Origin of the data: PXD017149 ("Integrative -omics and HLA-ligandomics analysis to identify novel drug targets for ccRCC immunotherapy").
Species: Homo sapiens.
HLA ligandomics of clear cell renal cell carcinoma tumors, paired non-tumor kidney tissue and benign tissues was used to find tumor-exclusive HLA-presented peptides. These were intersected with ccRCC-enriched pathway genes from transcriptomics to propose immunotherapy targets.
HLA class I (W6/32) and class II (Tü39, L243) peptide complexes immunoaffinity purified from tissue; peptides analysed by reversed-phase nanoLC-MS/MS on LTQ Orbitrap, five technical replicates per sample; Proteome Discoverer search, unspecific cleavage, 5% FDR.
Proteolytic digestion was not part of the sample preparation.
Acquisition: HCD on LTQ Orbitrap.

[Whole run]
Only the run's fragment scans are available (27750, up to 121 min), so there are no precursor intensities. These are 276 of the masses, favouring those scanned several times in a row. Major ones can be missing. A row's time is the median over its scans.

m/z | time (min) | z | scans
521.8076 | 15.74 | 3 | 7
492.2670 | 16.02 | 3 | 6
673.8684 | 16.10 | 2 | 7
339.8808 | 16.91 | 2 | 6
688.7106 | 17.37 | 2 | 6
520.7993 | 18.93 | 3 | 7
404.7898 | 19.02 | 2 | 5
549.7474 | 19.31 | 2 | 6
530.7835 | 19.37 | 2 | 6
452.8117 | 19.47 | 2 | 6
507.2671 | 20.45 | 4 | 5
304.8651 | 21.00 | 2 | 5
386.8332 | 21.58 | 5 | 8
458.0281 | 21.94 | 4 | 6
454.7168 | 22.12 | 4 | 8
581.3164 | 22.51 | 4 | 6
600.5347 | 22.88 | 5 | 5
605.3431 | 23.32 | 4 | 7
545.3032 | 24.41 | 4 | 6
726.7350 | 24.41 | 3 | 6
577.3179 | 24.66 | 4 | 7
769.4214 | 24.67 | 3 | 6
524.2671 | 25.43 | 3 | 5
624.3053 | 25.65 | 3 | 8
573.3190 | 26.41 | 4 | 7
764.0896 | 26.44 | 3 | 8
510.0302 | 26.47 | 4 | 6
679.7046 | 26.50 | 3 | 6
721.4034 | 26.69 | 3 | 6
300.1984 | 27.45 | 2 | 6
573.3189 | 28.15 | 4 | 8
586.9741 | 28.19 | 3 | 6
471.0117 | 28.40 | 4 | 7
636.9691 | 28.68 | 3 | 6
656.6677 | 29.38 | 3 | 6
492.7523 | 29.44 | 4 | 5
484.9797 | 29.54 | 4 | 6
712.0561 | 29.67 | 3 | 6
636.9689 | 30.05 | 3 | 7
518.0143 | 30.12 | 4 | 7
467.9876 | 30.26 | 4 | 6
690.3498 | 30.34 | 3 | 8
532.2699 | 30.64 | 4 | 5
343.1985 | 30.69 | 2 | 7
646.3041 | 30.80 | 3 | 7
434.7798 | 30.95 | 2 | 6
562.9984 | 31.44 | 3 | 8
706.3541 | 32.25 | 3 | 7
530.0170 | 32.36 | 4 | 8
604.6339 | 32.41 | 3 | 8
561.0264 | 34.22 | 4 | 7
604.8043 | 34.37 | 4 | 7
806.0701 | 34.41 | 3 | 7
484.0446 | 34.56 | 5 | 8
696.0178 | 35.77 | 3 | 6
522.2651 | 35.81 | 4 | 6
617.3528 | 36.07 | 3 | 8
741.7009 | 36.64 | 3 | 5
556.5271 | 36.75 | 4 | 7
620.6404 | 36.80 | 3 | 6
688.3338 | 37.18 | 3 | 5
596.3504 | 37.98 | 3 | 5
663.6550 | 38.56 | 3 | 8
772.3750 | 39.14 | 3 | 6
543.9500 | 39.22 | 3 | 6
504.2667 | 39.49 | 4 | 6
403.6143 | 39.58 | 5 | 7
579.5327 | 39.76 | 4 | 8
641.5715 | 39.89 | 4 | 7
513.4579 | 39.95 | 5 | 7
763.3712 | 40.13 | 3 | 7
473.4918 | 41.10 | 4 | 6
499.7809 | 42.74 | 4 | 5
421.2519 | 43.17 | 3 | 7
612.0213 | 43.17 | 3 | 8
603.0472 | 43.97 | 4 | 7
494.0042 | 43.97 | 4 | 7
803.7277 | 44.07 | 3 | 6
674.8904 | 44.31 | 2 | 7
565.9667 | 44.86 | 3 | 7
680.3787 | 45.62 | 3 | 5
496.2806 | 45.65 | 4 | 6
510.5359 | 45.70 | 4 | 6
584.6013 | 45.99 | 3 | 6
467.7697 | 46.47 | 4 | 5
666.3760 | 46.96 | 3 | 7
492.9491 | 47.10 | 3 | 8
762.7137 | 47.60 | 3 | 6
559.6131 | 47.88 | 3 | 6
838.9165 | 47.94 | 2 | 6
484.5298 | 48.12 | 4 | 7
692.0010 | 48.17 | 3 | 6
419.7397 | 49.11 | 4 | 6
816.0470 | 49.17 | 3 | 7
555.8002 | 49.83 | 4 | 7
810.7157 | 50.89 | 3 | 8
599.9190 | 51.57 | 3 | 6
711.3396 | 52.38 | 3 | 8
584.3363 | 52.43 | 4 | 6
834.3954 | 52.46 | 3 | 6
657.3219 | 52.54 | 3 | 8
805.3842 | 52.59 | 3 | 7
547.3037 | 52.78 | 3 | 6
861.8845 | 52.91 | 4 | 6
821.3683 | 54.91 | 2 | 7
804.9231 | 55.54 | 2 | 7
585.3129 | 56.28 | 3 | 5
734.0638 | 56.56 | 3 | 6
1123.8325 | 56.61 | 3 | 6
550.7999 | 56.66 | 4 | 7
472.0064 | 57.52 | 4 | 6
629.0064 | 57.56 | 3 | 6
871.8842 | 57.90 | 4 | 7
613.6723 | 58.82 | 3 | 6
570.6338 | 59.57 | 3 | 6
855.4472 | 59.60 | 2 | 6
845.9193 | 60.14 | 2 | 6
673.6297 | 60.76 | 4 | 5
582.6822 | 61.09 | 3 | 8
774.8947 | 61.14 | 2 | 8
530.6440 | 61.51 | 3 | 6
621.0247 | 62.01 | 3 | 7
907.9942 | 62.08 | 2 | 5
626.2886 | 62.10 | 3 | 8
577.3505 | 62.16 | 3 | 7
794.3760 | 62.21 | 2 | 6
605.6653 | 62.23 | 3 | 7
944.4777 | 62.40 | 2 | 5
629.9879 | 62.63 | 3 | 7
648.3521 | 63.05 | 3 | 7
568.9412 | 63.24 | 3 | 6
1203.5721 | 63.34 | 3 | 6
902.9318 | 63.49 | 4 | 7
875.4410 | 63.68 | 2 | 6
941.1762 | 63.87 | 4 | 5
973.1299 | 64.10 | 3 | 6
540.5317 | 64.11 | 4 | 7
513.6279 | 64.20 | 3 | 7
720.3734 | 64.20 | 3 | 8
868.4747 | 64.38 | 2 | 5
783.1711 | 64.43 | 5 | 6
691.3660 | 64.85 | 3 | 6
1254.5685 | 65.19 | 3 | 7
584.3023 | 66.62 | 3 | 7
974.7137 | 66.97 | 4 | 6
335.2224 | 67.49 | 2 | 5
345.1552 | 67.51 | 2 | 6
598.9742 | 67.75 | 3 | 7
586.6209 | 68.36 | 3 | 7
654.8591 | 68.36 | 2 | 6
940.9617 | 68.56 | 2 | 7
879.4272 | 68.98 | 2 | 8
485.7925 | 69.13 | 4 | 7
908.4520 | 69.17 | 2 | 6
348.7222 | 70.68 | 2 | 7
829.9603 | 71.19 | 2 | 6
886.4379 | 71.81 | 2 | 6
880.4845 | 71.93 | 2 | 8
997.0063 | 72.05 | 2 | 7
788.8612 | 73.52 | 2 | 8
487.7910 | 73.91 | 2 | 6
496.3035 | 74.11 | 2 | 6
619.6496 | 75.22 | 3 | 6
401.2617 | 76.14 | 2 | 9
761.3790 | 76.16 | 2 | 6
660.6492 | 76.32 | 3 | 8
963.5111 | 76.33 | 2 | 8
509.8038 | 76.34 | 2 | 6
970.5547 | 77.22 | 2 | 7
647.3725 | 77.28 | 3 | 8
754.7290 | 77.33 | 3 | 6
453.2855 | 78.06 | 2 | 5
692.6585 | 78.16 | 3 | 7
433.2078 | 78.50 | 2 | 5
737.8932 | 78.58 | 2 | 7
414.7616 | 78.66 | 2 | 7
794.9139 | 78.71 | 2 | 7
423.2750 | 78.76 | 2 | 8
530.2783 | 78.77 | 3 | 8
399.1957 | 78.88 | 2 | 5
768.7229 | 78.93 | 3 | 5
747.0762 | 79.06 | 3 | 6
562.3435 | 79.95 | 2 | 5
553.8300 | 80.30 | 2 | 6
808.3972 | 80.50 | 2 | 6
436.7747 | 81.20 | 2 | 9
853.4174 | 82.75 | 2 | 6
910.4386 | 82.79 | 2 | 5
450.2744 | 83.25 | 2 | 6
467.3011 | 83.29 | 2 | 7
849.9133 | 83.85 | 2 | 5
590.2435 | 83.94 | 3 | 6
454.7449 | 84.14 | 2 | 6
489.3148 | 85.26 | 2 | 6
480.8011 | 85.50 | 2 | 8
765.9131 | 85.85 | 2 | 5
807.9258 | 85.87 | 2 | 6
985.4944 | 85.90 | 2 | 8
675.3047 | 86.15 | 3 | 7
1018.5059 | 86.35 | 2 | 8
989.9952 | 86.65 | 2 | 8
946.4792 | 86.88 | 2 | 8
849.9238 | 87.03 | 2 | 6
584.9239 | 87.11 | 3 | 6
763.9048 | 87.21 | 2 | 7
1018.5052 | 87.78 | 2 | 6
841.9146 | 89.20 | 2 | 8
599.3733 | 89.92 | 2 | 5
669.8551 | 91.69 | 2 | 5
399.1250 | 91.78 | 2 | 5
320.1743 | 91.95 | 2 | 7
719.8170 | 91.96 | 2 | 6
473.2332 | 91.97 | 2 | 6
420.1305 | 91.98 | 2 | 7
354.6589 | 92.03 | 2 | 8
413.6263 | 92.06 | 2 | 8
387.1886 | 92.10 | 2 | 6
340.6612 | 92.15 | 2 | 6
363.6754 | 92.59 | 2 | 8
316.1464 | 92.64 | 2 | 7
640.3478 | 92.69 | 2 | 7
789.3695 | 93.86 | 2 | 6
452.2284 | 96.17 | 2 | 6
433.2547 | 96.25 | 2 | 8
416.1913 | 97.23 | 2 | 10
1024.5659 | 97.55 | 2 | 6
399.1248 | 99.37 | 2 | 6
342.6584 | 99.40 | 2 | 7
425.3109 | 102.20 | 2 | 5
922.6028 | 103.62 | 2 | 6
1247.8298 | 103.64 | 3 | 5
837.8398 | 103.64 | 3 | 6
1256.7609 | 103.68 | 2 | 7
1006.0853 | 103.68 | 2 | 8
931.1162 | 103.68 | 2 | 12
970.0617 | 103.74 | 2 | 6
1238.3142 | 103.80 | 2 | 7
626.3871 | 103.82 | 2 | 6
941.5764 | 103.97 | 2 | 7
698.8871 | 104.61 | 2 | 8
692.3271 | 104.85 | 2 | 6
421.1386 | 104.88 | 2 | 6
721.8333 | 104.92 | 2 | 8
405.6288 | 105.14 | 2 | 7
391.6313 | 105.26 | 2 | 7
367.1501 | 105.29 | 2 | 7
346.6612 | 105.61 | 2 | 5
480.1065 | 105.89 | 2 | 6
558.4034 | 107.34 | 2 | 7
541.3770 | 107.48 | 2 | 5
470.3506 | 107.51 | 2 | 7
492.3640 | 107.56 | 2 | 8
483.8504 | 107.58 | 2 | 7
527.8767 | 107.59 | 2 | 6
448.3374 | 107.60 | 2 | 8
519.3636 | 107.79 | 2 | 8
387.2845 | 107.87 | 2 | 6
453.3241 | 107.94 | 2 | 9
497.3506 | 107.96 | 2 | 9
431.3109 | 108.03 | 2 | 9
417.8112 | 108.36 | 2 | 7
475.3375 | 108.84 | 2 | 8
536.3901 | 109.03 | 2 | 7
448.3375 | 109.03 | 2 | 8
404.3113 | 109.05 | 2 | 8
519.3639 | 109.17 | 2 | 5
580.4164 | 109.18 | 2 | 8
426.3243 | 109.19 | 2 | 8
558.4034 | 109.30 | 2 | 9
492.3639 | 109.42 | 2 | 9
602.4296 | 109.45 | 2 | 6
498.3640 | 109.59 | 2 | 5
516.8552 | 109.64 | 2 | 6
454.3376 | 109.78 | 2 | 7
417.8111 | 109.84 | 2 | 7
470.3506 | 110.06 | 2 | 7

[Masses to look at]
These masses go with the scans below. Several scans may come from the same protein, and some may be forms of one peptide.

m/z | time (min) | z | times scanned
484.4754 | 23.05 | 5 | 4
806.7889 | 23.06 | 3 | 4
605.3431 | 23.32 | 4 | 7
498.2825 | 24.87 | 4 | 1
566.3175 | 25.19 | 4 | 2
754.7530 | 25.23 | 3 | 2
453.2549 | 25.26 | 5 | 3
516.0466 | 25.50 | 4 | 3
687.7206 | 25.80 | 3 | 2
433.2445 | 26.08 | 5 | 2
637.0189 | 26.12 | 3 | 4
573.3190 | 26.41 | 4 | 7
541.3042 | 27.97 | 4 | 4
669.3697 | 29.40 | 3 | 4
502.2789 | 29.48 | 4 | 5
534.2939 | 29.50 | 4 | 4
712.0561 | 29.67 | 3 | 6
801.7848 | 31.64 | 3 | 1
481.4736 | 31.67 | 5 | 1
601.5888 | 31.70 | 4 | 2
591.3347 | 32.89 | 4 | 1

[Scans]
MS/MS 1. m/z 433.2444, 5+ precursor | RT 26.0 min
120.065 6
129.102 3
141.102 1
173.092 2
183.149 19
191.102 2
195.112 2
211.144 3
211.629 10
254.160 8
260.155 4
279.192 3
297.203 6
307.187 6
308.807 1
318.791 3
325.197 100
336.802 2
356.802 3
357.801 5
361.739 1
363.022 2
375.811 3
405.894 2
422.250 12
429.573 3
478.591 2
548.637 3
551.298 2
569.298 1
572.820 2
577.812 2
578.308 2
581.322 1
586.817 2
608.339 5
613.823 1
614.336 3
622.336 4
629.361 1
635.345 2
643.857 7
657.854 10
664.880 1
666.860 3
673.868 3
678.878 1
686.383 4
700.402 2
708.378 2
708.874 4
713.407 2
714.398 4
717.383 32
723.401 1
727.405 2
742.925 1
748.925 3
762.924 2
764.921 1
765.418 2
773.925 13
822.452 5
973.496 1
Proposed sequence: RPAPPPISGGGYRARPAKAAAT (prob. 90%)
From: Fibrinogen beta chain (FGB, P02675)
Fragment annotation: 120.065 -> y1, 173.092 -> y2-18, 183.149 -> int PI-28, 191.102 -> y2, 195.112 -> int PP, 211.144 -> int PI, 211.629 -> b4(2+), 254.160 -> b2, 260.155 -> b5(2+), 297.203 -> a3, 307.187 -> b3-18, 325.197 -> b3, 422.250 -> b4, 478.591 -> y15(3+), 548.637 -> y17(3+), 629.361 -> y7, 673.868 -> y14(2+), 708.378 -> y15-18(2+), 708.874 -> y15-17(2+), 717.383 -> y15(2+), 764.921 -> y16-18(2+), 765.418 -> y16-17(2+), 773.925 -> y16(2+), 822.452 -> y17(2+)

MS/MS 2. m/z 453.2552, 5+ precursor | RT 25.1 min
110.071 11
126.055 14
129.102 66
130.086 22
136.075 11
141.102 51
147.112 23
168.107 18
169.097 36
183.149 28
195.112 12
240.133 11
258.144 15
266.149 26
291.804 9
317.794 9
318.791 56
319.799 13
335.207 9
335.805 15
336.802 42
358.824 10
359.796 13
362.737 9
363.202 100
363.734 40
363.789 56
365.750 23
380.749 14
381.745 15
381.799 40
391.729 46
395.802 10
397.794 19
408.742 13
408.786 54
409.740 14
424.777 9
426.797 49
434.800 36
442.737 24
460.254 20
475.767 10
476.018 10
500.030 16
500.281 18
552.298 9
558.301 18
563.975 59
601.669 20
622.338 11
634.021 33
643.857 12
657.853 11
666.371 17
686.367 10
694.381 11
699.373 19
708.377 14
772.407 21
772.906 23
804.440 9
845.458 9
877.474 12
Proposed sequence: PAPPPISGGGYRARPAKAAATQK (prob. 90%)
From: Fibrinogen beta chain (FGB, P02675)
Fragment annotation: 129.102 -> y1-18, 130.086 -> y1-17, 136.075 -> immonium Y, 141.102 -> a2, 147.112 -> y1, 169.097 -> b2, 258.144 -> y2-17, 266.149 -> b3, 335.207 -> a4, 363.202 -> b4, 460.254 -> b5, 500.281 -> y5-18, 563.975 -> y17(3+), 601.669 -> y18(3+), 634.021 -> y19(3+), 666.371 -> y20(3+), 845.458 -> y17(2+)

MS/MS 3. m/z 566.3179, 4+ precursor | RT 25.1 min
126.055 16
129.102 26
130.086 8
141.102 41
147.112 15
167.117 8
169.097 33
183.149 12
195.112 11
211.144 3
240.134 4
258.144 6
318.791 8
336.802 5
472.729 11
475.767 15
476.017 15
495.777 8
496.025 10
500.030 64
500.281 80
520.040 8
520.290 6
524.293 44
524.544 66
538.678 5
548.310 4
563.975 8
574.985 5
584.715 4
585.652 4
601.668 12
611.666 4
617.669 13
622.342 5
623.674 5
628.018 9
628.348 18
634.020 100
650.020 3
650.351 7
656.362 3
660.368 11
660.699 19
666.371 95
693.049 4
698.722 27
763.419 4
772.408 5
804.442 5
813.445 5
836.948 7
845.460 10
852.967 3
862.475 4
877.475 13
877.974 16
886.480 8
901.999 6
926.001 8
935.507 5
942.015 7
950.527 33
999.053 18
The same neutral mass as scan 2, at another charge and at about the same time. Recurring here: scan 2's b2, y1, y17(2+), y17(3+), y18(3+), y19(3+) and y20(3+).
Proposed sequence: PAPPPISGGGYRARPAKAAATQK (prob. 90%)
From: Fibrinogen beta chain (FGB, P02675)
Fragment annotation: 129.102 -> y1-18, 130.086 -> y1-17, 141.102 -> a2, 147.112 -> y1, 167.117 -> int PP-28, 169.097 -> b2, 183.149 -> int PI-28, 195.112 -> int PP, 211.144 -> int PI, 258.144 -> y2-17, 500.030 -> y20(4+), 500.281 -> y5-18, 524.293 -> y21(4+), 524.544 -> y21(4+) isotope, 563.975 -> y17(3+), 601.668 -> y18(3+), 634.020 -> y19(3+), 660.368 -> b7, 666.371 -> y20(3+), 698.722 -> y21(3+), 836.948 -> y17-17(2+), 845.460 -> y17(2+), 901.999 -> y18(2+), 935.507 -> b20-17(2+), 942.015 -> y19-17(2+), 950.527 -> y19(2+), 999.053 -> y20(2+)

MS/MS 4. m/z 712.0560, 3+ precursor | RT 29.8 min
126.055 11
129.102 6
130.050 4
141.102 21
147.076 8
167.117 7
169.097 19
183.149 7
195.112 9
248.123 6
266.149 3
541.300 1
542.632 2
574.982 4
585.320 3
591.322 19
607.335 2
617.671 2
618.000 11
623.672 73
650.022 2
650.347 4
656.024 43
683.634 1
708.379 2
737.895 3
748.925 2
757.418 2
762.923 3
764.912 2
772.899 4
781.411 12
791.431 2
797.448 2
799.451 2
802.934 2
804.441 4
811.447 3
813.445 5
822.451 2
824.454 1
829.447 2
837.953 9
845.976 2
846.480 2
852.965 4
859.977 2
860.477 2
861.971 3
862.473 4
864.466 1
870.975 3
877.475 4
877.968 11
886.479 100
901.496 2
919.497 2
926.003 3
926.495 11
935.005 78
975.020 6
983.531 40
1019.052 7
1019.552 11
Against scan 2, the neutral mass is about 128.09 Da lighter. Recurring here: that scan's b2 and b3. Moved by the same mass, divided by the ion's charge: scan 2's y17(2+) to 781.411 (y16(2+) here), y20(3+) to 623.672 (y19(3+) here).
Proposed sequence: PAPPPISGGGYRARPAKAAATQ (prob. 90%)
From: Fibrinogen beta chain (FGB, P02675)
Fragment annotation: 130.050 -> y1-17, 141.102 -> a2, 147.076 -> y1, 167.117 -> int PP-28, 169.097 -> b2, 195.112 -> int PP, 248.123 -> y2, 266.149 -> b3, 623.672 -> y19(3+), 656.024 -> y20(3+), 737.895 -> b15(2+), 757.418 -> y8, 772.899 -> y16-17(2+), 781.411 -> y16(2+), 829.447 -> y17-17(2+), 837.953 -> y17(2+), 864.466 -> b18-17(2+), 877.475 -> y18-18(2+), 877.968 -> y18-17(2+), 886.479 -> y18(2+), 926.003 -> y19-18(2+), 926.495 -> y19-17(2+), 935.005 -> y19(2+), 975.020 -> y20-17(2+), 983.531 -> y20(2+), 1019.052 -> y21(2+), 1019.552 -> y21(2+) isotope

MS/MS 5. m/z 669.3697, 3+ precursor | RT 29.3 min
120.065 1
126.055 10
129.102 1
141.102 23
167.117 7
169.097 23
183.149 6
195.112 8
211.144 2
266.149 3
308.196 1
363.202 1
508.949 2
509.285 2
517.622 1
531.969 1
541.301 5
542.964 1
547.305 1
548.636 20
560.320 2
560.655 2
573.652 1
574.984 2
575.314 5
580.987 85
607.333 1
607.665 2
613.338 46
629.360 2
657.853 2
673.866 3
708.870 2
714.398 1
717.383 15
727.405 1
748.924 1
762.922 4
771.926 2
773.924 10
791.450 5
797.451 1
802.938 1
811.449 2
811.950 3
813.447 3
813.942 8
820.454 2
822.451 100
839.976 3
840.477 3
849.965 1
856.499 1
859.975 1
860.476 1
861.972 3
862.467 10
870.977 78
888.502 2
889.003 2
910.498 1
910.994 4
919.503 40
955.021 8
Compared with scan 4, the neutral mass is about 128.06 Da lighter. The peaks in common include that scan's b2 and b3. Moved by the same mass, divided by the ion's charge: scan 4's y2 to 120.065 (y1 here), y8 to 629.360 (y7 here), y17(2+) to 773.924 (y16(2+) here), y18(2+) to 822.451 (y17(2+) here), y19(2+) to 870.977 (y18(2+) here).
Proposed sequence: PAPPPISGGGYRARPAKAAAT (prob. 99%)
From: Fibrinogen beta chain (FGB, P02675)
Fragment annotation: 120.065 -> y1, 141.102 -> a2, 167.117 -> int PP-28, 169.097 -> b2, 183.149 -> int PI-28, 195.112 -> int PP, 211.144 -> int PI, 266.149 -> b3, 308.196 -> int PPI, 363.202 -> b4, 547.305 -> int YRAR, 580.987 -> y18(3+), 613.338 -> y19(3+), 629.360 -> y7, 673.866 -> y14(2+), 708.870 -> y15-17(2+), 773.924 -> y16(2+), 813.447 -> y17-18(2+), 813.942 -> y17-17(2+), 822.451 -> y17(2+), 856.499 -> y9, 861.972 -> y18-18(2+), 862.467 -> y18-17(2+), 870.977 -> y18(2+), 910.498 -> y19-18(2+), 910.994 -> y19-17(2+), 919.503 -> y19(2+), 955.021 -> y20(2+)

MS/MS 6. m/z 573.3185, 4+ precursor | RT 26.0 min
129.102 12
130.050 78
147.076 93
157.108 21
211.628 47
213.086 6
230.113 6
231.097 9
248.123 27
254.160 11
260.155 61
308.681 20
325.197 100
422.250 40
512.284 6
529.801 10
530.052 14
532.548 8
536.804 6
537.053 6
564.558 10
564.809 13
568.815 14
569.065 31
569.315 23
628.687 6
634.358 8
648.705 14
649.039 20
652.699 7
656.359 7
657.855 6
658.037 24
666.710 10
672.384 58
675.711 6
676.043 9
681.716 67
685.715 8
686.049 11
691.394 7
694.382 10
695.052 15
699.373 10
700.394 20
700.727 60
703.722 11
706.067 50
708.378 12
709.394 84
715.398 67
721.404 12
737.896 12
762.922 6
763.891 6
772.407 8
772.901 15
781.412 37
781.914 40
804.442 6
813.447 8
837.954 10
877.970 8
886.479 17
Compared with scan 1, this peptide measures about 128.06 Da heavier. Recurring here: scan 1's b2, b3, b4, b4(2+) and b5(2+). Shifted by that mass, divided by the ion's charge: scan 1's y1 to 248.123 (y2 here), y14(2+) to 737.896 (y15(2+) here), y15(2+) to 781.412 (y16(2+) here), y16(2+) to 837.954 (y17(2+) here), y17(2+) to 886.479 (y18(2+) here).
Proposed sequence: RPAPPPISGGGYRARPAKAAATQ (prob. 99%)
From: Fibrinogen beta chain (FGB, P02675)
Fragment annotation: 130.050 -> y1-17, 147.076 -> y1, 211.628 -> b4(2+), 230.113 -> y2-18, 231.097 -> y2-17, 248.123 -> y2, 254.160 -> b2, 260.155 -> b5(2+), 308.681 -> b6(2+), 325.197 -> b3, 422.250 -> b4, 568.815 -> precursor-18(4+), 569.065 -> precursor-17(4+), 569.315 -> precursor-17(4+) isotope, 634.358 -> b19(3+), 658.037 -> b20(3+), 681.716 -> b21(3+), 715.398 -> b22(3+), 737.896 -> y15(2+), 772.407 -> y16-18(2+), 772.901 -> y16-17(2+), 781.412 -> y16(2+), 781.914 -> y16(2+) isotope, 837.954 -> y17(2+), 877.970 -> y18-17(2+), 886.479 -> y18(2+)

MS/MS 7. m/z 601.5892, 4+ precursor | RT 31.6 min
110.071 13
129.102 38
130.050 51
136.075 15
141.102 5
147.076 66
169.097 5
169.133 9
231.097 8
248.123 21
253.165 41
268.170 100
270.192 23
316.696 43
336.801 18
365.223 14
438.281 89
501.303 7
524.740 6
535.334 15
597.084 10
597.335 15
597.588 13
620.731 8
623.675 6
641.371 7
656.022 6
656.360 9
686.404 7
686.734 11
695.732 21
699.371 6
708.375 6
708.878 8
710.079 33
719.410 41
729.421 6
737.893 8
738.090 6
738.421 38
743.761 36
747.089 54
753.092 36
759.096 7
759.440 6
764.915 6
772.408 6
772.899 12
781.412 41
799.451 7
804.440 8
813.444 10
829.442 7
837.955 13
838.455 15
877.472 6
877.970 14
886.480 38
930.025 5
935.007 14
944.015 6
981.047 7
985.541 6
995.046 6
Compared with scan 6, the neutral mass is about 113.08 Da heavier. Recurring here: scan 6's y1, y2, y15(2+), y16(2+), y17(2+) and y18(2+). Shifted by that mass, divided by the ion's charge: that scan's b3 to 438.281 (b4 here), b4 to 535.334 (b5 here), b4(2+) to 268.170 (b5(2+) here), b5(2+) to 316.696 (b6(2+) here), b6(2+) to 365.223 (b7(2+) here).
Proposed sequence: LRPAPPPISGGGYRARPAKAAATQ (prob. 90%)
From: Fibrinogen beta chain (FGB, P02675)
Fragment annotation: 130.050 -> y1-17, 136.075 -> immonium Y, 141.102 -> int PA-28, 147.076 -> y1, 169.097 -> int PA, 231.097 -> y2-17, 248.123 -> y2, 253.165 -> b2-17, 268.170 -> b5(2+), 270.192 -> b2, 316.696 -> b6(2+), 365.223 -> b7(2+), 438.281 -> b4, 535.334 -> b5, 597.084 -> precursor-18(4+), 597.335 -> precursor-17(4+), 597.588 -> precursor-17(4+) isotope, 623.675 -> y19(3+), 656.022 -> y20(3+), 656.360 -> y20(3+) isotope, 695.732 -> b21(3+), 719.410 -> b22(3+), 737.893 -> y15(2+), 753.092 -> b23(3+), 772.408 -> y16-18(2+), 772.899 -> y16-17(2+), 781.412 -> y16(2+), 829.442 -> y17-17(2+), 837.955 -> y17(2+), 838.455 -> y17(2+) isotope, 877.472 -> y18-18(2+), 877.970 -> y18-17(2+), 886.480 -> y18(2+), 935.007 -> y19(2+)

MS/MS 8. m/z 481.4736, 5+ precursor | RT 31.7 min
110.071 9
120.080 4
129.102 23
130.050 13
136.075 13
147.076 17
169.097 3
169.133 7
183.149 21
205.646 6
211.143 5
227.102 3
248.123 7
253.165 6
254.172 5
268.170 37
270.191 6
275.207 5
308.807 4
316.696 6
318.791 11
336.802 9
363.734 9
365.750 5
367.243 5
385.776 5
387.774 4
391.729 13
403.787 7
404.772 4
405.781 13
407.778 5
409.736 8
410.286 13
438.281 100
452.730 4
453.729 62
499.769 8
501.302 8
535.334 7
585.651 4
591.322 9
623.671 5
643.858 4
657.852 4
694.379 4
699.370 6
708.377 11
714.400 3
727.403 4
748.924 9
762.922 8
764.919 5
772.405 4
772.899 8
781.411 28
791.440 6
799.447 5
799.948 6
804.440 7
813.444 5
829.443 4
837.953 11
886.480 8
Same neutral mass as scan 7, in a different charge state and at about the same time. Shared peaks include scan 7's b5(2+), b6(2+), y1, y2, y16(2+), y17(2+), y18(2+) and y19(3+).
Proposed sequence: LRPAPPPISGGGYRARPAKAAATQ (prob. 90%)
From: Fibrinogen beta chain (FGB, P02675)
Fragment annotation: 130.050 -> y1-17, 136.075 -> immonium Y, 147.076 -> y1, 169.097 -> int PA, 183.149 -> int PI-28, 211.143 -> int PI, 248.123 -> y2, 253.165 -> b2-17, 268.170 -> b5(2+), 270.191 -> b2, 316.696 -> b6(2+), 367.243 -> b3, 410.286 -> a4, 438.281 -> b4, 535.334 -> b5, 591.322 -> y18(3+), 623.671 -> y19(3+), 772.405 -> y16-18(2+), 772.899 -> y16-17(2+), 781.411 -> y16(2+), 829.443 -> y17-17(2+), 837.953 -> y17(2+), 886.480 -> y18(2+)

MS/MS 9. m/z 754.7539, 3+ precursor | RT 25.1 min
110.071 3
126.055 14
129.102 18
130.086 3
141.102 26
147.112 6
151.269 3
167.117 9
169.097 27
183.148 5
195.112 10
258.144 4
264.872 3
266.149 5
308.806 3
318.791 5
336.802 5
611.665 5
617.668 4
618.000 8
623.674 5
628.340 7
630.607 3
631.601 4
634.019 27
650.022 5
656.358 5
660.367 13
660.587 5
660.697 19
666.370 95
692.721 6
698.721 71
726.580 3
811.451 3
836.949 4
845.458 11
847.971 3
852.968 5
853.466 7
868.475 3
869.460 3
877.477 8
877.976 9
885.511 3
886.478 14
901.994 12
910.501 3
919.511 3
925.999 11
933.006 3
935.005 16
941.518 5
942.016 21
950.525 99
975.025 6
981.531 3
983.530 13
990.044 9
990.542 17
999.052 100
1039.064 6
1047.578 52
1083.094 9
The same neutral mass as scan 2, in a different charge state and at about the same time. Shared peaks include that scan's b2, b3, y1, y17(2+) and y20(3+).
Proposed sequence: PAPPPISGGGYRARPAKAAATQK (prob. 90%)
From: Fibrinogen beta chain (FGB, P02675)
Fragment annotation: 129.102 -> y1-18, 130.086 -> y1-17, 141.102 -> a2, 147.112 -> y1, 167.117 -> int PP-28, 169.097 -> b2, 195.112 -> int PP, 258.144 -> y2-17, 266.149 -> b3, 660.367 -> b7, 666.370 -> y20(3+), 698.721 -> y21(3+), 836.949 -> y17-17(2+), 845.458 -> y17(2+), 885.511 -> y9, 901.994 -> y18(2+), 935.005 -> b20-18(2+), 941.518 -> y19-18(2+), 942.016 -> y19-17(2+), 950.525 -> y19(2+), 990.044 -> y20-18(2+), 990.542 -> y20-17(2+), 999.052 -> y20(2+), 1039.064 -> y21-17(2+), 1047.578 -> y21(2+), 1083.094 -> y22(2+)

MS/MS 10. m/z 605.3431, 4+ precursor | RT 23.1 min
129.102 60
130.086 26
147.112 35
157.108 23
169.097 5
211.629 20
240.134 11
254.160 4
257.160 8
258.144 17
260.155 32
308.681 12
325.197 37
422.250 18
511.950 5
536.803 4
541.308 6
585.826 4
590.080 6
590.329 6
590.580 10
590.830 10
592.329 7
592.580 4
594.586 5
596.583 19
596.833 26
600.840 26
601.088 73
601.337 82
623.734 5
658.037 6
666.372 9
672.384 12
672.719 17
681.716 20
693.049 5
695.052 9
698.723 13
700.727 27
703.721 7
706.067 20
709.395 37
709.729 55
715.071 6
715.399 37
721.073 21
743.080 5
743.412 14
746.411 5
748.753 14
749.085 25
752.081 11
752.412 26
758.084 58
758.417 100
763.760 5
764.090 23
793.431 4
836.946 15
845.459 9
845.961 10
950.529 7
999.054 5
Compared with scan 6, this peptide measures about 128.10 Da heavier. Shared peaks include that scan's b3, b4, b4(2+), b5(2+), b6(2+), b20(3+), b21(3+) and b22(3+). Shifted by that mass, divided by the ion's charge: that scan's y16(2+) to 845.459 (y17(2+) here), y18(2+) to 950.529 (y19(2+) here).
Proposed sequence: RPAPPPISGGGYRARPAKAAATQK (prob. 90%)
From: Fibrinogen beta chain (FGB, P02675)
Fragment annotation: 129.102 -> y1-18, 130.086 -> y1-17, 147.112 -> y1, 169.097 -> int PA, 211.629 -> b4(2+), 254.160 -> b2, 257.160 -> y2-18, 258.144 -> y2-17, 260.155 -> b5(2+), 308.681 -> b6(2+), 325.197 -> b3, 422.250 -> b4, 511.950 -> b15(3+), 600.840 -> precursor-18(4+), 601.088 -> precursor-17(4+), 601.337 -> precursor-17(4+) isotope, 658.037 -> b20(3+), 666.372 -> y20(3+), 681.716 -> b21(3+), 698.723 -> y21(3+), 715.399 -> b22(3+), 758.084 -> b23(3+), 758.417 -> b15-18(2+), 793.431 -> y16-17(2+), 836.946 -> y17-17(2+), 845.459 -> y17(2+), 845.961 -> y17(2+) isotope, 950.529 -> y19(2+), 999.054 -> y20(2+)

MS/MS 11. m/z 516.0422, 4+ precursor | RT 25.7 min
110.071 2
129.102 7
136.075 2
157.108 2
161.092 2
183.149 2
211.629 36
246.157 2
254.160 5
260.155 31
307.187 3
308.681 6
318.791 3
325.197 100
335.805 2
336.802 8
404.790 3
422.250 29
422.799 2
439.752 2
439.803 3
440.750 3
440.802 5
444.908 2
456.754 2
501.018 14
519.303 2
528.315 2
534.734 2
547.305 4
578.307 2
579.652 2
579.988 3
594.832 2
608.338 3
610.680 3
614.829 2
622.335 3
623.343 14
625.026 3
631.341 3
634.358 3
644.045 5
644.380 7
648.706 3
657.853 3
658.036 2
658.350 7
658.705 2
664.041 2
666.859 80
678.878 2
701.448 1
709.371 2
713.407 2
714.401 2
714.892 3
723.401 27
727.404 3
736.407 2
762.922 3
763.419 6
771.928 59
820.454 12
Compared with scan 1, this peptide measures about 101.05 Da lighter. Shared peaks include that scan's b2, b3, b4, b4(2+) and b5(2+). Moved by the same mass, divided by the ion's charge: scan 1's y7 to 528.315 (y6 here), y14(2+) to 623.343 (y13(2+) here), y15(2+) to 666.859 (y14(2+) here), y15(3+) to 444.908 (y14(3+) here), y16(2+) to 723.401 (y15(2+) here).
Proposed sequence: RPAPPPISGGGYRARPAKAAA (prob. 99%)
From: Fibrinogen beta chain (FGB, P02675)
Fragment annotation: 136.075 -> immonium Y, 161.092 -> y2, 211.629 -> b4(2+), 254.160 -> b2, 260.155 -> b5(2+), 307.187 -> b3-18, 308.681 -> b6(2+), 325.197 -> b3, 422.250 -> b4, 444.908 -> y14(3+), 456.754 -> b10-18(2+), 519.303 -> b5, 528.315 -> y6, 547.305 -> y17(3+), 579.652 -> y18(3+), 579.988 -> y18(3+) isotope, 594.832 -> y12(2+), 610.680 -> b18(3+), 614.829 -> y13-17(2+), 623.343 -> y13(2+), 634.358 -> b19(3+), 657.853 -> y14-18(2+), 658.036 -> b20(3+), 658.350 -> y14-17(2+), 666.859 -> y14(2+), 714.401 -> y15-18(2+), 714.892 -> y15-17(2+), 723.401 -> y15(2+), 762.922 -> y16-18(2+), 763.419 -> y16-17(2+), 771.928 -> y16(2+), 820.454 -> y17(2+)

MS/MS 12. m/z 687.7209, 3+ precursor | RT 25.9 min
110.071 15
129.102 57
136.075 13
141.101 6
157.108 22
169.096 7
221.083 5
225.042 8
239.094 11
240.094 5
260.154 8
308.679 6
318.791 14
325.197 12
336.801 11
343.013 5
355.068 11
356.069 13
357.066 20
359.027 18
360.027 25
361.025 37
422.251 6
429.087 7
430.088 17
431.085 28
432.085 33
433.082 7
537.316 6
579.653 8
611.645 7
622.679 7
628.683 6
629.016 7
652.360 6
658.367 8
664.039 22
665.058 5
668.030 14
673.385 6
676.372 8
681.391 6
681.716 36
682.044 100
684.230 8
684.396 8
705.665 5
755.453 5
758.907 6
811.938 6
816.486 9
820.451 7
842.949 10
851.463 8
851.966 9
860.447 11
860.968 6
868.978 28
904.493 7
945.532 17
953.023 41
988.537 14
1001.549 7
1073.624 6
The same neutral mass as scan 11, at another charge and at about the same time. The peaks in common include scan 11's b3, b4, b5(2+), b6(2+), y17(2+) and y18(3+).
Proposed sequence: RPAPPPISGGGYRARPAKAAA (prob. 90%)
From: Fibrinogen beta chain (FGB, P02675)
Fragment annotation: 136.075 -> immonium Y, 260.154 -> b5(2+), 308.679 -> b6(2+), 325.197 -> b3, 422.251 -> b4, 579.653 -> y18(3+), 681.716 -> precursor-18(3+), 682.044 -> precursor-17(3+), 755.453 -> y8, 758.907 -> b15-17(2+), 811.938 -> y17-17(2+), 820.451 -> y17(2+), 842.949 -> b17-17(2+), 851.463 -> b17(2+), 851.966 -> b17(2+) isotope, 868.978 -> y18(2+), 904.493 -> y19(2+), 953.023 -> y20(2+)
Likely also present: MPVRNVYKKEKARVITE (3+, m/z 687.73): 816.486 -> y7, 860.447 -> b7, 945.532 -> y8, 988.537 -> b8, 1073.624 -> y9

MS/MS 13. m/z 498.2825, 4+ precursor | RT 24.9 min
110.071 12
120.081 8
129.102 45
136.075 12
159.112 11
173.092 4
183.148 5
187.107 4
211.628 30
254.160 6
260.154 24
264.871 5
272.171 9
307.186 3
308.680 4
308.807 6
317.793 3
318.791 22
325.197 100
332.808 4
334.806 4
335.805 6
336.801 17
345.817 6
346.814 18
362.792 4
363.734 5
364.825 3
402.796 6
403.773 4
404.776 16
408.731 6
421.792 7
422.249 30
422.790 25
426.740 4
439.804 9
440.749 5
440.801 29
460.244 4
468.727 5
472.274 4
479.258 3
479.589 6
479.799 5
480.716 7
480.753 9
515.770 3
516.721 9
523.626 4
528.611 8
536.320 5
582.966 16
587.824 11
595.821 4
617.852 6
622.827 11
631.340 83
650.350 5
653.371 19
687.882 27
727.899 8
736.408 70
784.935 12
Against scan 11, the neutral mass is about 71.04 Da lighter. The peaks in common include that scan's b2, b3, b4, b4(2+), b5(2+) and b6(2+). Shifted by that mass, divided by the ion's charge: that scan's y13(2+) to 587.824 (y12(2+) here), y14(2+) to 631.340 (y13(2+) here), y15(2+) to 687.882 (y14(2+) here), y16(2+) to 736.408 (y15(2+) here), y17(2+) to 784.935 (y16(2+) here).
Proposed sequence: RPAPPPISGGGYRARPAKAA (prob. 90%)
From: Fibrinogen beta chain (FGB, P02675)
Fragment annotation: 136.075 -> immonium Y, 211.628 -> b4(2+), 254.160 -> b2, 260.154 -> b5(2+), 307.186 -> b3-18, 308.680 -> b6(2+), 325.197 -> b3, 422.249 -> b4, 523.626 -> y16(3+), 587.824 -> y12(2+), 622.827 -> y13-17(2+), 631.340 -> y13(2+), 687.882 -> y14(2+), 727.899 -> y15-17(2+), 736.408 -> y15(2+), 784.935 -> y16(2+)

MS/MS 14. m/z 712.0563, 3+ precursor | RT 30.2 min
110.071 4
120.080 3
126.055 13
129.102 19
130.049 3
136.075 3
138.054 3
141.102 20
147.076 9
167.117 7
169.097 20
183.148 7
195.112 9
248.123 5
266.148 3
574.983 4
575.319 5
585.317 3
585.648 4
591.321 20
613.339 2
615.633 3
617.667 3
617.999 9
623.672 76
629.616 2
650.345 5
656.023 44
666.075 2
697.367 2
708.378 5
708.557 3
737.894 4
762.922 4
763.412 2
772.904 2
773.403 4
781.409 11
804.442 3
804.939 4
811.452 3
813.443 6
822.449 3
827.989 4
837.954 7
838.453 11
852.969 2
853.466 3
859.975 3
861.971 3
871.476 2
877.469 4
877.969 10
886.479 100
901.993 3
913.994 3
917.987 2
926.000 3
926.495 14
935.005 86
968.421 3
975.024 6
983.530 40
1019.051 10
Same precursor as scan 4 and at about the same time. The peaks in common include that scan's y16(2+), y17(2+), y18(2+), y19(2+), y19(3+), y20(2+), y20(3+) and y21(2+).
Proposed sequence: PAPPPISGGGYRARPAKAAATQ (prob. 90%)
From: Fibrinogen beta chain (FGB, P02675)
Fragment annotation: 130.049 -> y1-17, 136.075 -> immonium Y, 141.102 -> a2, 147.076 -> y1, 167.117 -> int PP-28, 169.097 -> b2, 195.112 -> int PP, 248.123 -> y2, 266.148 -> b3, 623.672 -> y19(3+), 656.023 -> y20(3+), 737.894 -> b15(2+), 772.904 -> y16-17(2+), 773.403 -> y16-17(2+) isotope, 781.409 -> y16(2+), 837.954 -> y17(2+), 838.453 -> y17(2+) isotope, 877.469 -> y18-18(2+), 877.969 -> y18-17(2+), 886.479 -> y18(2+), 926.000 -> y19-18(2+), 926.495 -> y19-17(2+), 935.005 -> y19(2+), 975.024 -> y20-17(2+), 983.530 -> y20(2+), 1019.051 -> y21(2+)

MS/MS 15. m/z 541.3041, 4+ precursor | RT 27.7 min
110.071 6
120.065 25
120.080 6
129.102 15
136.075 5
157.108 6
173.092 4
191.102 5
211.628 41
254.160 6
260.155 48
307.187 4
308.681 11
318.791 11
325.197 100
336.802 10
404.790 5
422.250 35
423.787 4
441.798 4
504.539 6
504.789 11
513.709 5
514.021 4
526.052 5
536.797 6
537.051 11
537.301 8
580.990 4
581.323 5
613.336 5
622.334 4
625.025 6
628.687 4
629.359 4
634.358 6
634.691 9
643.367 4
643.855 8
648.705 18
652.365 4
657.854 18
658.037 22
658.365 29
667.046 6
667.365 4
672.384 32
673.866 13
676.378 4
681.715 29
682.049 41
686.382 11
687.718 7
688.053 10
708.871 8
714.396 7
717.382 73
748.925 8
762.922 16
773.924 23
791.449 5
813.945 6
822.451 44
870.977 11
Same neutral mass as scan 1, at another charge, but 2 min later. Shared peaks include that scan's b5(2+), y1, y2, y7, y14(2+), y15(2+), y16(2+) and y17(2+).
Proposed sequence: RPAPPPISGGGYRARPAKAAAT (prob. 99%)
From: Fibrinogen beta chain (FGB, P02675)
Fragment annotation: 120.065 -> y1, 136.075 -> immonium Y, 173.092 -> y2-18, 191.102 -> y2, 211.628 -> b4(2+), 254.160 -> b2, 260.155 -> b5(2+), 307.187 -> b3-18, 308.681 -> b6(2+), 325.197 -> b3, 422.250 -> b4, 536.797 -> precursor-18(4+), 537.051 -> precursor-17(4+), 537.301 -> precursor-17(4+) isotope, 580.990 -> y18(3+), 581.323 -> y18(3+) isotope, 613.336 -> y19(3+), 629.359 -> y7, 634.358 -> b19(3+), 634.691 -> b19(3+) isotope, 658.037 -> b20(3+), 658.365 -> b20(3+) isotope, 673.866 -> y14(2+), 681.715 -> b21(3+), 682.049 -> b21(3+) isotope, 708.871 -> y15-17(2+), 717.382 -> y15(2+), 773.924 -> y16(2+), 813.945 -> y17-17(2+), 822.451 -> y17(2+), 870.977 -> y18(2+)

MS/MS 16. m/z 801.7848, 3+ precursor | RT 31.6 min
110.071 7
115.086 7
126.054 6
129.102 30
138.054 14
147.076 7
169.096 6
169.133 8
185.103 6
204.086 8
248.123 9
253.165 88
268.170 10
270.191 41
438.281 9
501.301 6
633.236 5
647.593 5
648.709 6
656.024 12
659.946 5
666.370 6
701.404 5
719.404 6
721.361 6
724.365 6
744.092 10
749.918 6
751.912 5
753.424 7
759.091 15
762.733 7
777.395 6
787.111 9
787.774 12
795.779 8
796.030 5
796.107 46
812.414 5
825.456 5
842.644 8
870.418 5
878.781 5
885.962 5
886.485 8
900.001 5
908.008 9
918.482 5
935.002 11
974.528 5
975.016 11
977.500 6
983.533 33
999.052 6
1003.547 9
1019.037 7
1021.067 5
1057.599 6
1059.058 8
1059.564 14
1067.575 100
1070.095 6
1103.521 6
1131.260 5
Same neutral mass as scan 8, in a different charge state and at about the same time. Recurring here: scan 8's b2, b4, b5(2+), y1 and y2.
Proposed sequence: LRPAPPPISGGGYRARPAKAAATQ (prob. 90%)
From: Fibrinogen beta chain (FGB, P02675)
Fragment annotation: 147.076 -> y1, 169.096 -> int PA, 248.123 -> y2, 253.165 -> b2-17, 268.170 -> b5(2+), 270.191 -> b2, 438.281 -> b4, 795.779 -> precursor-18(3+), 796.107 -> precursor-17(3+), 908.008 -> b18(2+), 935.002 -> y19(2+), 974.528 -> y20-18(2+), 975.016 -> y20-17(2+), 983.533 -> y20(2+), 999.052 -> b20-17(2+), 1059.058 -> y22-17(2+), 1059.564 -> y22-17(2+) isotope, 1067.575 -> y22(2+), 1070.095 -> b22-17(2+)

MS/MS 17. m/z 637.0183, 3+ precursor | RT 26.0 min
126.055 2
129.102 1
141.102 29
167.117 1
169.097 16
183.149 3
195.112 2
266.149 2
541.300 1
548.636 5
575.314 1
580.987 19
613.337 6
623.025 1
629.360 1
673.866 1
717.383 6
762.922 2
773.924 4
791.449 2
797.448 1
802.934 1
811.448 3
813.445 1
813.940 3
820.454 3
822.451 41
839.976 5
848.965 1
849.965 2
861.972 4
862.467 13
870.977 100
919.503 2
Relative to scan 5, the neutral mass is about 97.05 Da lighter. Shared peaks include scan 5's y7, y14(2+), y16(2+), y17(2+), y18(2+), y18(3+), y19(2+) and y19(3+). Shifted by that mass: scan 5's b3 to 169.097 (b2 here), b4 to 266.149 (b3 here).
Proposed sequence: APPPISGGGYRARPAKAAAT (prob. 90%)
From: Fibrinogen beta chain (FGB, P02675)
Fragment annotation: 141.102 -> a2, 167.117 -> int PP-28, 169.097 -> b2, 195.112 -> int PP, 266.149 -> b3, 548.636 -> y17(3+), 580.987 -> y18(3+), 613.337 -> y19(3+), 629.360 -> y7, 673.866 -> y14(2+), 717.383 -> y15(2+), 773.924 -> y16(2+), 813.445 -> y17-18(2+), 813.940 -> y17-17(2+), 822.451 -> y17(2+), 861.972 -> y18-18(2+), 862.467 -> y18-17(2+), 870.977 -> y18(2+), 919.503 -> y19(2+)

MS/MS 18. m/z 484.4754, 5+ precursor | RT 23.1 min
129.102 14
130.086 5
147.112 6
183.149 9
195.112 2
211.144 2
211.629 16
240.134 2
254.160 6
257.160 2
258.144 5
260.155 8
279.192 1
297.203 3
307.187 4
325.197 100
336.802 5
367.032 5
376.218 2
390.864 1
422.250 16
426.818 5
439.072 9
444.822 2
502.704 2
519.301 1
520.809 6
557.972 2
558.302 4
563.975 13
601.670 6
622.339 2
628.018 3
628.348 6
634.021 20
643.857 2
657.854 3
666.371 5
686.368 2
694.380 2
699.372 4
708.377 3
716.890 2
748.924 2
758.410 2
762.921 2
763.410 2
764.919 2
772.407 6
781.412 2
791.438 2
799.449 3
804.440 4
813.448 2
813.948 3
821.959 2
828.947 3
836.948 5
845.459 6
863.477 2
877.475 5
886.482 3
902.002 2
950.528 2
Same neutral mass as scan 10, in a different charge state and at about the same time. Shared peaks include that scan's b3, b4, b4(2+), b5(2+), y1, y17(2+), y19(2+) and y20(3+).
Proposed sequence: RPAPPPISGGGYRARPAKAAATQK (prob. 90%)
From: Fibrinogen beta chain (FGB, P02675)
Fragment annotation: 129.102 -> y1-18, 130.086 -> y1-17, 147.112 -> y1, 183.149 -> int PI-28, 195.112 -> int PP, 211.144 -> int PI, 211.629 -> b4(2+), 254.160 -> b2, 257.160 -> y2-18, 258.144 -> y2-17, 260.155 -> b5(2+), 297.203 -> a3, 307.187 -> b3-18, 325.197 -> b3, 376.218 -> y3, 422.250 -> b4, 519.301 -> b5, 563.975 -> y17(3+), 601.670 -> y18(3+), 634.021 -> y19(3+), 666.371 -> y20(3+), 758.410 -> b15-18(2+), 764.919 -> y15-17(2+), 799.449 -> b8-17, 836.948 -> y17-17(2+), 845.459 -> y17(2+), 902.002 -> y18(2+), 950.528 -> y19(2+)

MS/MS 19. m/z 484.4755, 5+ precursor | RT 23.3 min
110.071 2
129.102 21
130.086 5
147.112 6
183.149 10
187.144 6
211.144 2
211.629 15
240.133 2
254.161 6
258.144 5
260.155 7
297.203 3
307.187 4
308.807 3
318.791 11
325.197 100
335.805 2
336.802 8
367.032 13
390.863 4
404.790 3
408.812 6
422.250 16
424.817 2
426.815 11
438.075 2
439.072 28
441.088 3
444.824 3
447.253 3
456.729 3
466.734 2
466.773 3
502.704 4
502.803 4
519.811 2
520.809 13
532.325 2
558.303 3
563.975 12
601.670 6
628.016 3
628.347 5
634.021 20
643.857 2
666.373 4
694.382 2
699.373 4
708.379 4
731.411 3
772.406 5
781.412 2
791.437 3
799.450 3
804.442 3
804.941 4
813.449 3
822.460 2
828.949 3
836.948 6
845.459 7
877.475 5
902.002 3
Same precursor as scan 18 and at about the same time. Recurring here: that scan's b5(2+), y1, y17(2+), y17(3+), y18(2+), y18(3+), y19(3+) and y20(3+).
Proposed sequence: RPAPPPISGGGYRARPAKAAATQK (prob. 90%)
From: Fibrinogen beta chain (FGB, P02675)
Fragment annotation: 129.102 -> y1-18, 130.086 -> y1-17, 147.112 -> y1, 183.149 -> int PI-28, 211.144 -> int PI, 211.629 -> b4(2+), 254.161 -> b2, 258.144 -> y2-17, 260.155 -> b5(2+), 297.203 -> a3, 307.187 -> b3-18, 325.197 -> b3, 422.250 -> b4, 447.253 -> y4, 563.975 -> y17(3+), 601.670 -> y18(3+), 634.021 -> y19(3+), 666.373 -> y20(3+), 799.450 -> b8-17, 836.948 -> y17-17(2+), 845.459 -> y17(2+), 902.002 -> y18(2+)

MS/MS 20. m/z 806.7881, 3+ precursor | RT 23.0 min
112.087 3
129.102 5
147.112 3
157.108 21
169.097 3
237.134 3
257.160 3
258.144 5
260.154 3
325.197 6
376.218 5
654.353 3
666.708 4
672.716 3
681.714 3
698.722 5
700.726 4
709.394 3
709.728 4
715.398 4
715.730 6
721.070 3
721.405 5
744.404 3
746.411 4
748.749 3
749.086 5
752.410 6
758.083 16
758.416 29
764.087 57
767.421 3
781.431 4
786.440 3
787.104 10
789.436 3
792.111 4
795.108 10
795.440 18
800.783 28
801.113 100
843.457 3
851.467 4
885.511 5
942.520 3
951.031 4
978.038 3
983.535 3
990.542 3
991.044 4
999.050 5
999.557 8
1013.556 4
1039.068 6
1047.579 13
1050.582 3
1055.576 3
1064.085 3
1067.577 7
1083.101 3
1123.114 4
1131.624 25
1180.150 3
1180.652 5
The same neutral mass as scan 10, in a different charge state and at about the same time. The peaks in common include that scan's b3, b5(2+), y1, y20(2+) and y21(3+).
Proposed sequence: RPAPPPISGGGYRARPAKAAATQK (prob. 90%)
From: Fibrinogen beta chain (FGB, P02675)
Fragment annotation: 112.087 -> immonium R-17, 129.102 -> y1-18, 147.112 -> y1, 169.097 -> int PA, 237.134 -> b2-17, 257.160 -> y2-18, 258.144 -> y2-17, 260.154 -> b5(2+), 325.197 -> b3, 376.218 -> y3, 698.722 -> y21(3+), 758.416 -> b15-18(2+), 767.421 -> b15(2+), 800.783 -> precursor-18(3+), 801.113 -> precursor-17(3+), 851.467 -> b17(2+), 885.511 -> y9, 942.520 -> b19-17(2+), 951.031 -> b19(2+), 978.038 -> b20-17(2+), 990.542 -> y20-17(2+), 991.044 -> y20-17(2+) isotope, 999.050 -> y20(2+), 999.557 -> y20(2+) isotope, 1013.556 -> b21-17(2+), 1039.068 -> y21-17(2+), 1047.579 -> y21(2+), 1064.085 -> b22-17(2+), 1083.101 -> y22(2+), 1123.114 -> y23-17(2+), 1131.624 -> y23(2+)

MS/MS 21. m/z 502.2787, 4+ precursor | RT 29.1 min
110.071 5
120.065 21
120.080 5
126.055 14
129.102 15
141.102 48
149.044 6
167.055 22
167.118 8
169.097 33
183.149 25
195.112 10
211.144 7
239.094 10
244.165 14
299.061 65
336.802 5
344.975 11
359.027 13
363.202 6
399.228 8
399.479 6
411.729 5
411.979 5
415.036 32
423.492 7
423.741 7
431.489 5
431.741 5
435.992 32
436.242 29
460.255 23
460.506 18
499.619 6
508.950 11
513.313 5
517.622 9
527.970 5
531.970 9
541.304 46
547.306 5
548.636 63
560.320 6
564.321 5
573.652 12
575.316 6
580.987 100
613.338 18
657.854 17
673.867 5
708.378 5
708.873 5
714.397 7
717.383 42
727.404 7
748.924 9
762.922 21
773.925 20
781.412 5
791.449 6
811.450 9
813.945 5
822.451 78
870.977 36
The same neutral mass as scan 5, in a different charge state and at about the same time. Recurring here: that scan's b4, y1, y14(2+), y16(2+), y17(2+), y18(2+), y18(3+) and y19(3+).
Proposed sequence: PAPPPISGGGYRARPAKAAAT (prob. 90%)
From: Fibrinogen beta chain (FGB, P02675)
Fragment annotation: 120.065 -> y1, 141.102 -> a2, 167.118 -> int PP-28, 169.097 -> b2, 183.149 -> int PI-28, 195.112 -> int PP, 211.144 -> int PI, 363.202 -> b4, 435.992 -> y18(4+), 436.242 -> y18(4+) isotope, 460.255 -> b5, 547.306 -> int YRAR, 548.636 -> y17(3+), 580.987 -> y18(3+), 613.338 -> y19(3+), 673.867 -> y14(2+), 708.378 -> y15-18(2+), 708.873 -> y15-17(2+), 773.925 -> y16(2+), 813.945 -> y17-17(2+), 822.451 -> y17(2+), 870.977 -> y18(2+)

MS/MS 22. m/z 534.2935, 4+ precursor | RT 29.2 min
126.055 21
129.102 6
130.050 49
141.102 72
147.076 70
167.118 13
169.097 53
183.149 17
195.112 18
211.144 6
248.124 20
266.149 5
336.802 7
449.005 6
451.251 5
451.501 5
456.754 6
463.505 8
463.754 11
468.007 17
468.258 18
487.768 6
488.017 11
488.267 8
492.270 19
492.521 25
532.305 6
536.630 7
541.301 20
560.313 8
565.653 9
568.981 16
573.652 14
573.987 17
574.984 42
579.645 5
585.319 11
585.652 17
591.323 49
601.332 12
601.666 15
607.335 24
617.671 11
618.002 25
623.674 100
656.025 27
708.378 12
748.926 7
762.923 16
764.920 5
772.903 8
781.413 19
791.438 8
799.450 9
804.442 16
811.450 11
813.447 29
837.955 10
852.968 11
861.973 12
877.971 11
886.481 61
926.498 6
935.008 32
The same neutral mass as scan 4, at another charge. Recurring here: scan 4's y1, y2, y16(2+), y17(2+), y18(2+), y19(2+), y19(3+) and y20(3+).
Proposed sequence: PAPPPISGGGYRARPAKAAATQ (prob. 90%)
From: Fibrinogen beta chain (FGB, P02675)
Fragment annotation: 130.050 -> y1-17, 141.102 -> a2, 147.076 -> y1, 167.118 -> int PP-28, 169.097 -> b2, 183.149 -> int PI-28, 195.112 -> int PP, 211.144 -> int PI, 248.124 -> y2, 266.149 -> b3, 468.007 -> y19(4+), 468.258 -> y19(4+) isotope, 492.270 -> b15(3+), 591.323 -> y18(3+), 623.674 -> y19(3+), 656.025 -> y20(3+), 772.903 -> y16-17(2+), 781.413 -> y16(2+), 837.955 -> y17(2+), 877.971 -> y18-17(2+), 886.481 -> y18(2+), 926.498 -> y19-17(2+), 935.008 -> y19(2+)

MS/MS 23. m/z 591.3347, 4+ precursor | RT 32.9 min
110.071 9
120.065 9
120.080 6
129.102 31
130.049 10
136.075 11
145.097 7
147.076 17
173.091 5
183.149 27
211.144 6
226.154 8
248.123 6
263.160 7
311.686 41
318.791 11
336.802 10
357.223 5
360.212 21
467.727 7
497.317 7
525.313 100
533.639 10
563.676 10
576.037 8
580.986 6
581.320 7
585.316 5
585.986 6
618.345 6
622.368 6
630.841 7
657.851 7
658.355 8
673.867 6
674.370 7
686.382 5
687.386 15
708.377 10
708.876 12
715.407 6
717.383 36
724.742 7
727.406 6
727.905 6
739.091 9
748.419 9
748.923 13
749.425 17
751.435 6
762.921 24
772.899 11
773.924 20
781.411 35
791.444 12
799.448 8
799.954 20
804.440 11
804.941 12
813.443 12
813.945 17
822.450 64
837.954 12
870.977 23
Relative to scan 15, the neutral mass is about 200.12 Da heavier. Recurring here: that scan's y1, y14(2+), y15(2+), y16(2+), y17(2+), y18(2+) and y18(3+). Shifted by that mass, divided by the ion's charge: that scan's b3 to 525.313 (b5 here), b4 to 622.368 (b6 here), b4(2+) to 311.686 (b6(2+) here), b5(2+) to 360.212 (b7(2+) here), b20(3+) to 724.742 (b22(3+) here).
Proposed sequence: SLRPAPPPISGGGYRARPAKAAAT (prob. 90%)
From: Fibrinogen beta chain (FGB, P02675)
Fragment annotation: 120.065 -> y1, 136.075 -> immonium Y, 173.091 -> y2-18, 183.149 -> int PI-28, 211.144 -> int PI, 263.160 -> b5(2+), 311.686 -> b6(2+), 357.223 -> b3, 360.212 -> b7(2+), 497.317 -> a5, 525.313 -> b5, 580.986 -> y18(3+), 581.320 -> y18(3+) isotope, 622.368 -> b6, 673.867 -> y14(2+), 674.370 -> y14(2+) isotope, 708.377 -> y15-18(2+), 708.876 -> y15-18(2+) isotope, 717.383 -> y15(2+), 724.742 -> b22(3+), 748.419 -> b23(3+), 773.924 -> y16(2+), 799.448 -> b8-17, 813.443 -> y17-18(2+), 813.945 -> y17-18(2+) isotope, 822.450 -> y17(2+), 870.977 -> y18(2+)

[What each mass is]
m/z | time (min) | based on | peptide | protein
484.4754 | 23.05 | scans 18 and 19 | RPAPPPISGGGYRARPAKAAATQK | FGB
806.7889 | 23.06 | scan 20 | RPAPPPISGGGYRARPAKAAATQK | FGB
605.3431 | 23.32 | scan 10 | RPAPPPISGGGYRARPAKAAATQK | FGB
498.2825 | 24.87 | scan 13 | RPAPPPISGGGYRARPAKAA | FGB
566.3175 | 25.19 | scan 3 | PAPPPISGGGYRARPAKAAATQK | FGB
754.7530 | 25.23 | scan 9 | PAPPPISGGGYRARPAKAAATQK | FGB
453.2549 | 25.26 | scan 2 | PAPPPISGGGYRARPAKAAATQK | FGB
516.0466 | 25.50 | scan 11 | RPAPPPISGGGYRARPAKAAA | FGB
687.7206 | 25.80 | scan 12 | RPAPPPISGGGYRARPAKAAA | FGB
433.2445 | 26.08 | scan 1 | RPAPPPISGGGYRARPAKAAAT | FGB
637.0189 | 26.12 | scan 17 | APPPISGGGYRARPAKAAAT | FGB
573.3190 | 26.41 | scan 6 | RPAPPPISGGGYRARPAKAAATQ | FGB
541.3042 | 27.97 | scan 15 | RPAPPPISGGGYRARPAKAAAT | FGB
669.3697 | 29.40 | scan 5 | PAPPPISGGGYRARPAKAAAT | FGB
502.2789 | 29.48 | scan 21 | PAPPPISGGGYRARPAKAAAT | FGB
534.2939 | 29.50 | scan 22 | PAPPPISGGGYRARPAKAAATQ | FGB
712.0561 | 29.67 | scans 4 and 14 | PAPPPISGGGYRARPAKAAATQ | FGB
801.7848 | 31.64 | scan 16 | LRPAPPPISGGGYRARPAKAAATQ | FGB
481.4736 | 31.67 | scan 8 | LRPAPPPISGGGYRARPAKAAATQ | FGB
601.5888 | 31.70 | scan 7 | LRPAPPPISGGGYRARPAKAAATQ | FGB
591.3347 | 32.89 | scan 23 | SLRPAPPPISGGGYRARPAKAAAT | FGB

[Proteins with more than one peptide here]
- Scans 1, 2, 3, 4, 5, 6, 7, 8, 9, 10, 11, 12, 13, 14, 15, 16, 17, 18, 19, 20, 21, 22 and 23: 11 peptides of Fibrinogen beta chain (FGB, P02675). These scans cover residues 58-83 of its 491 residues.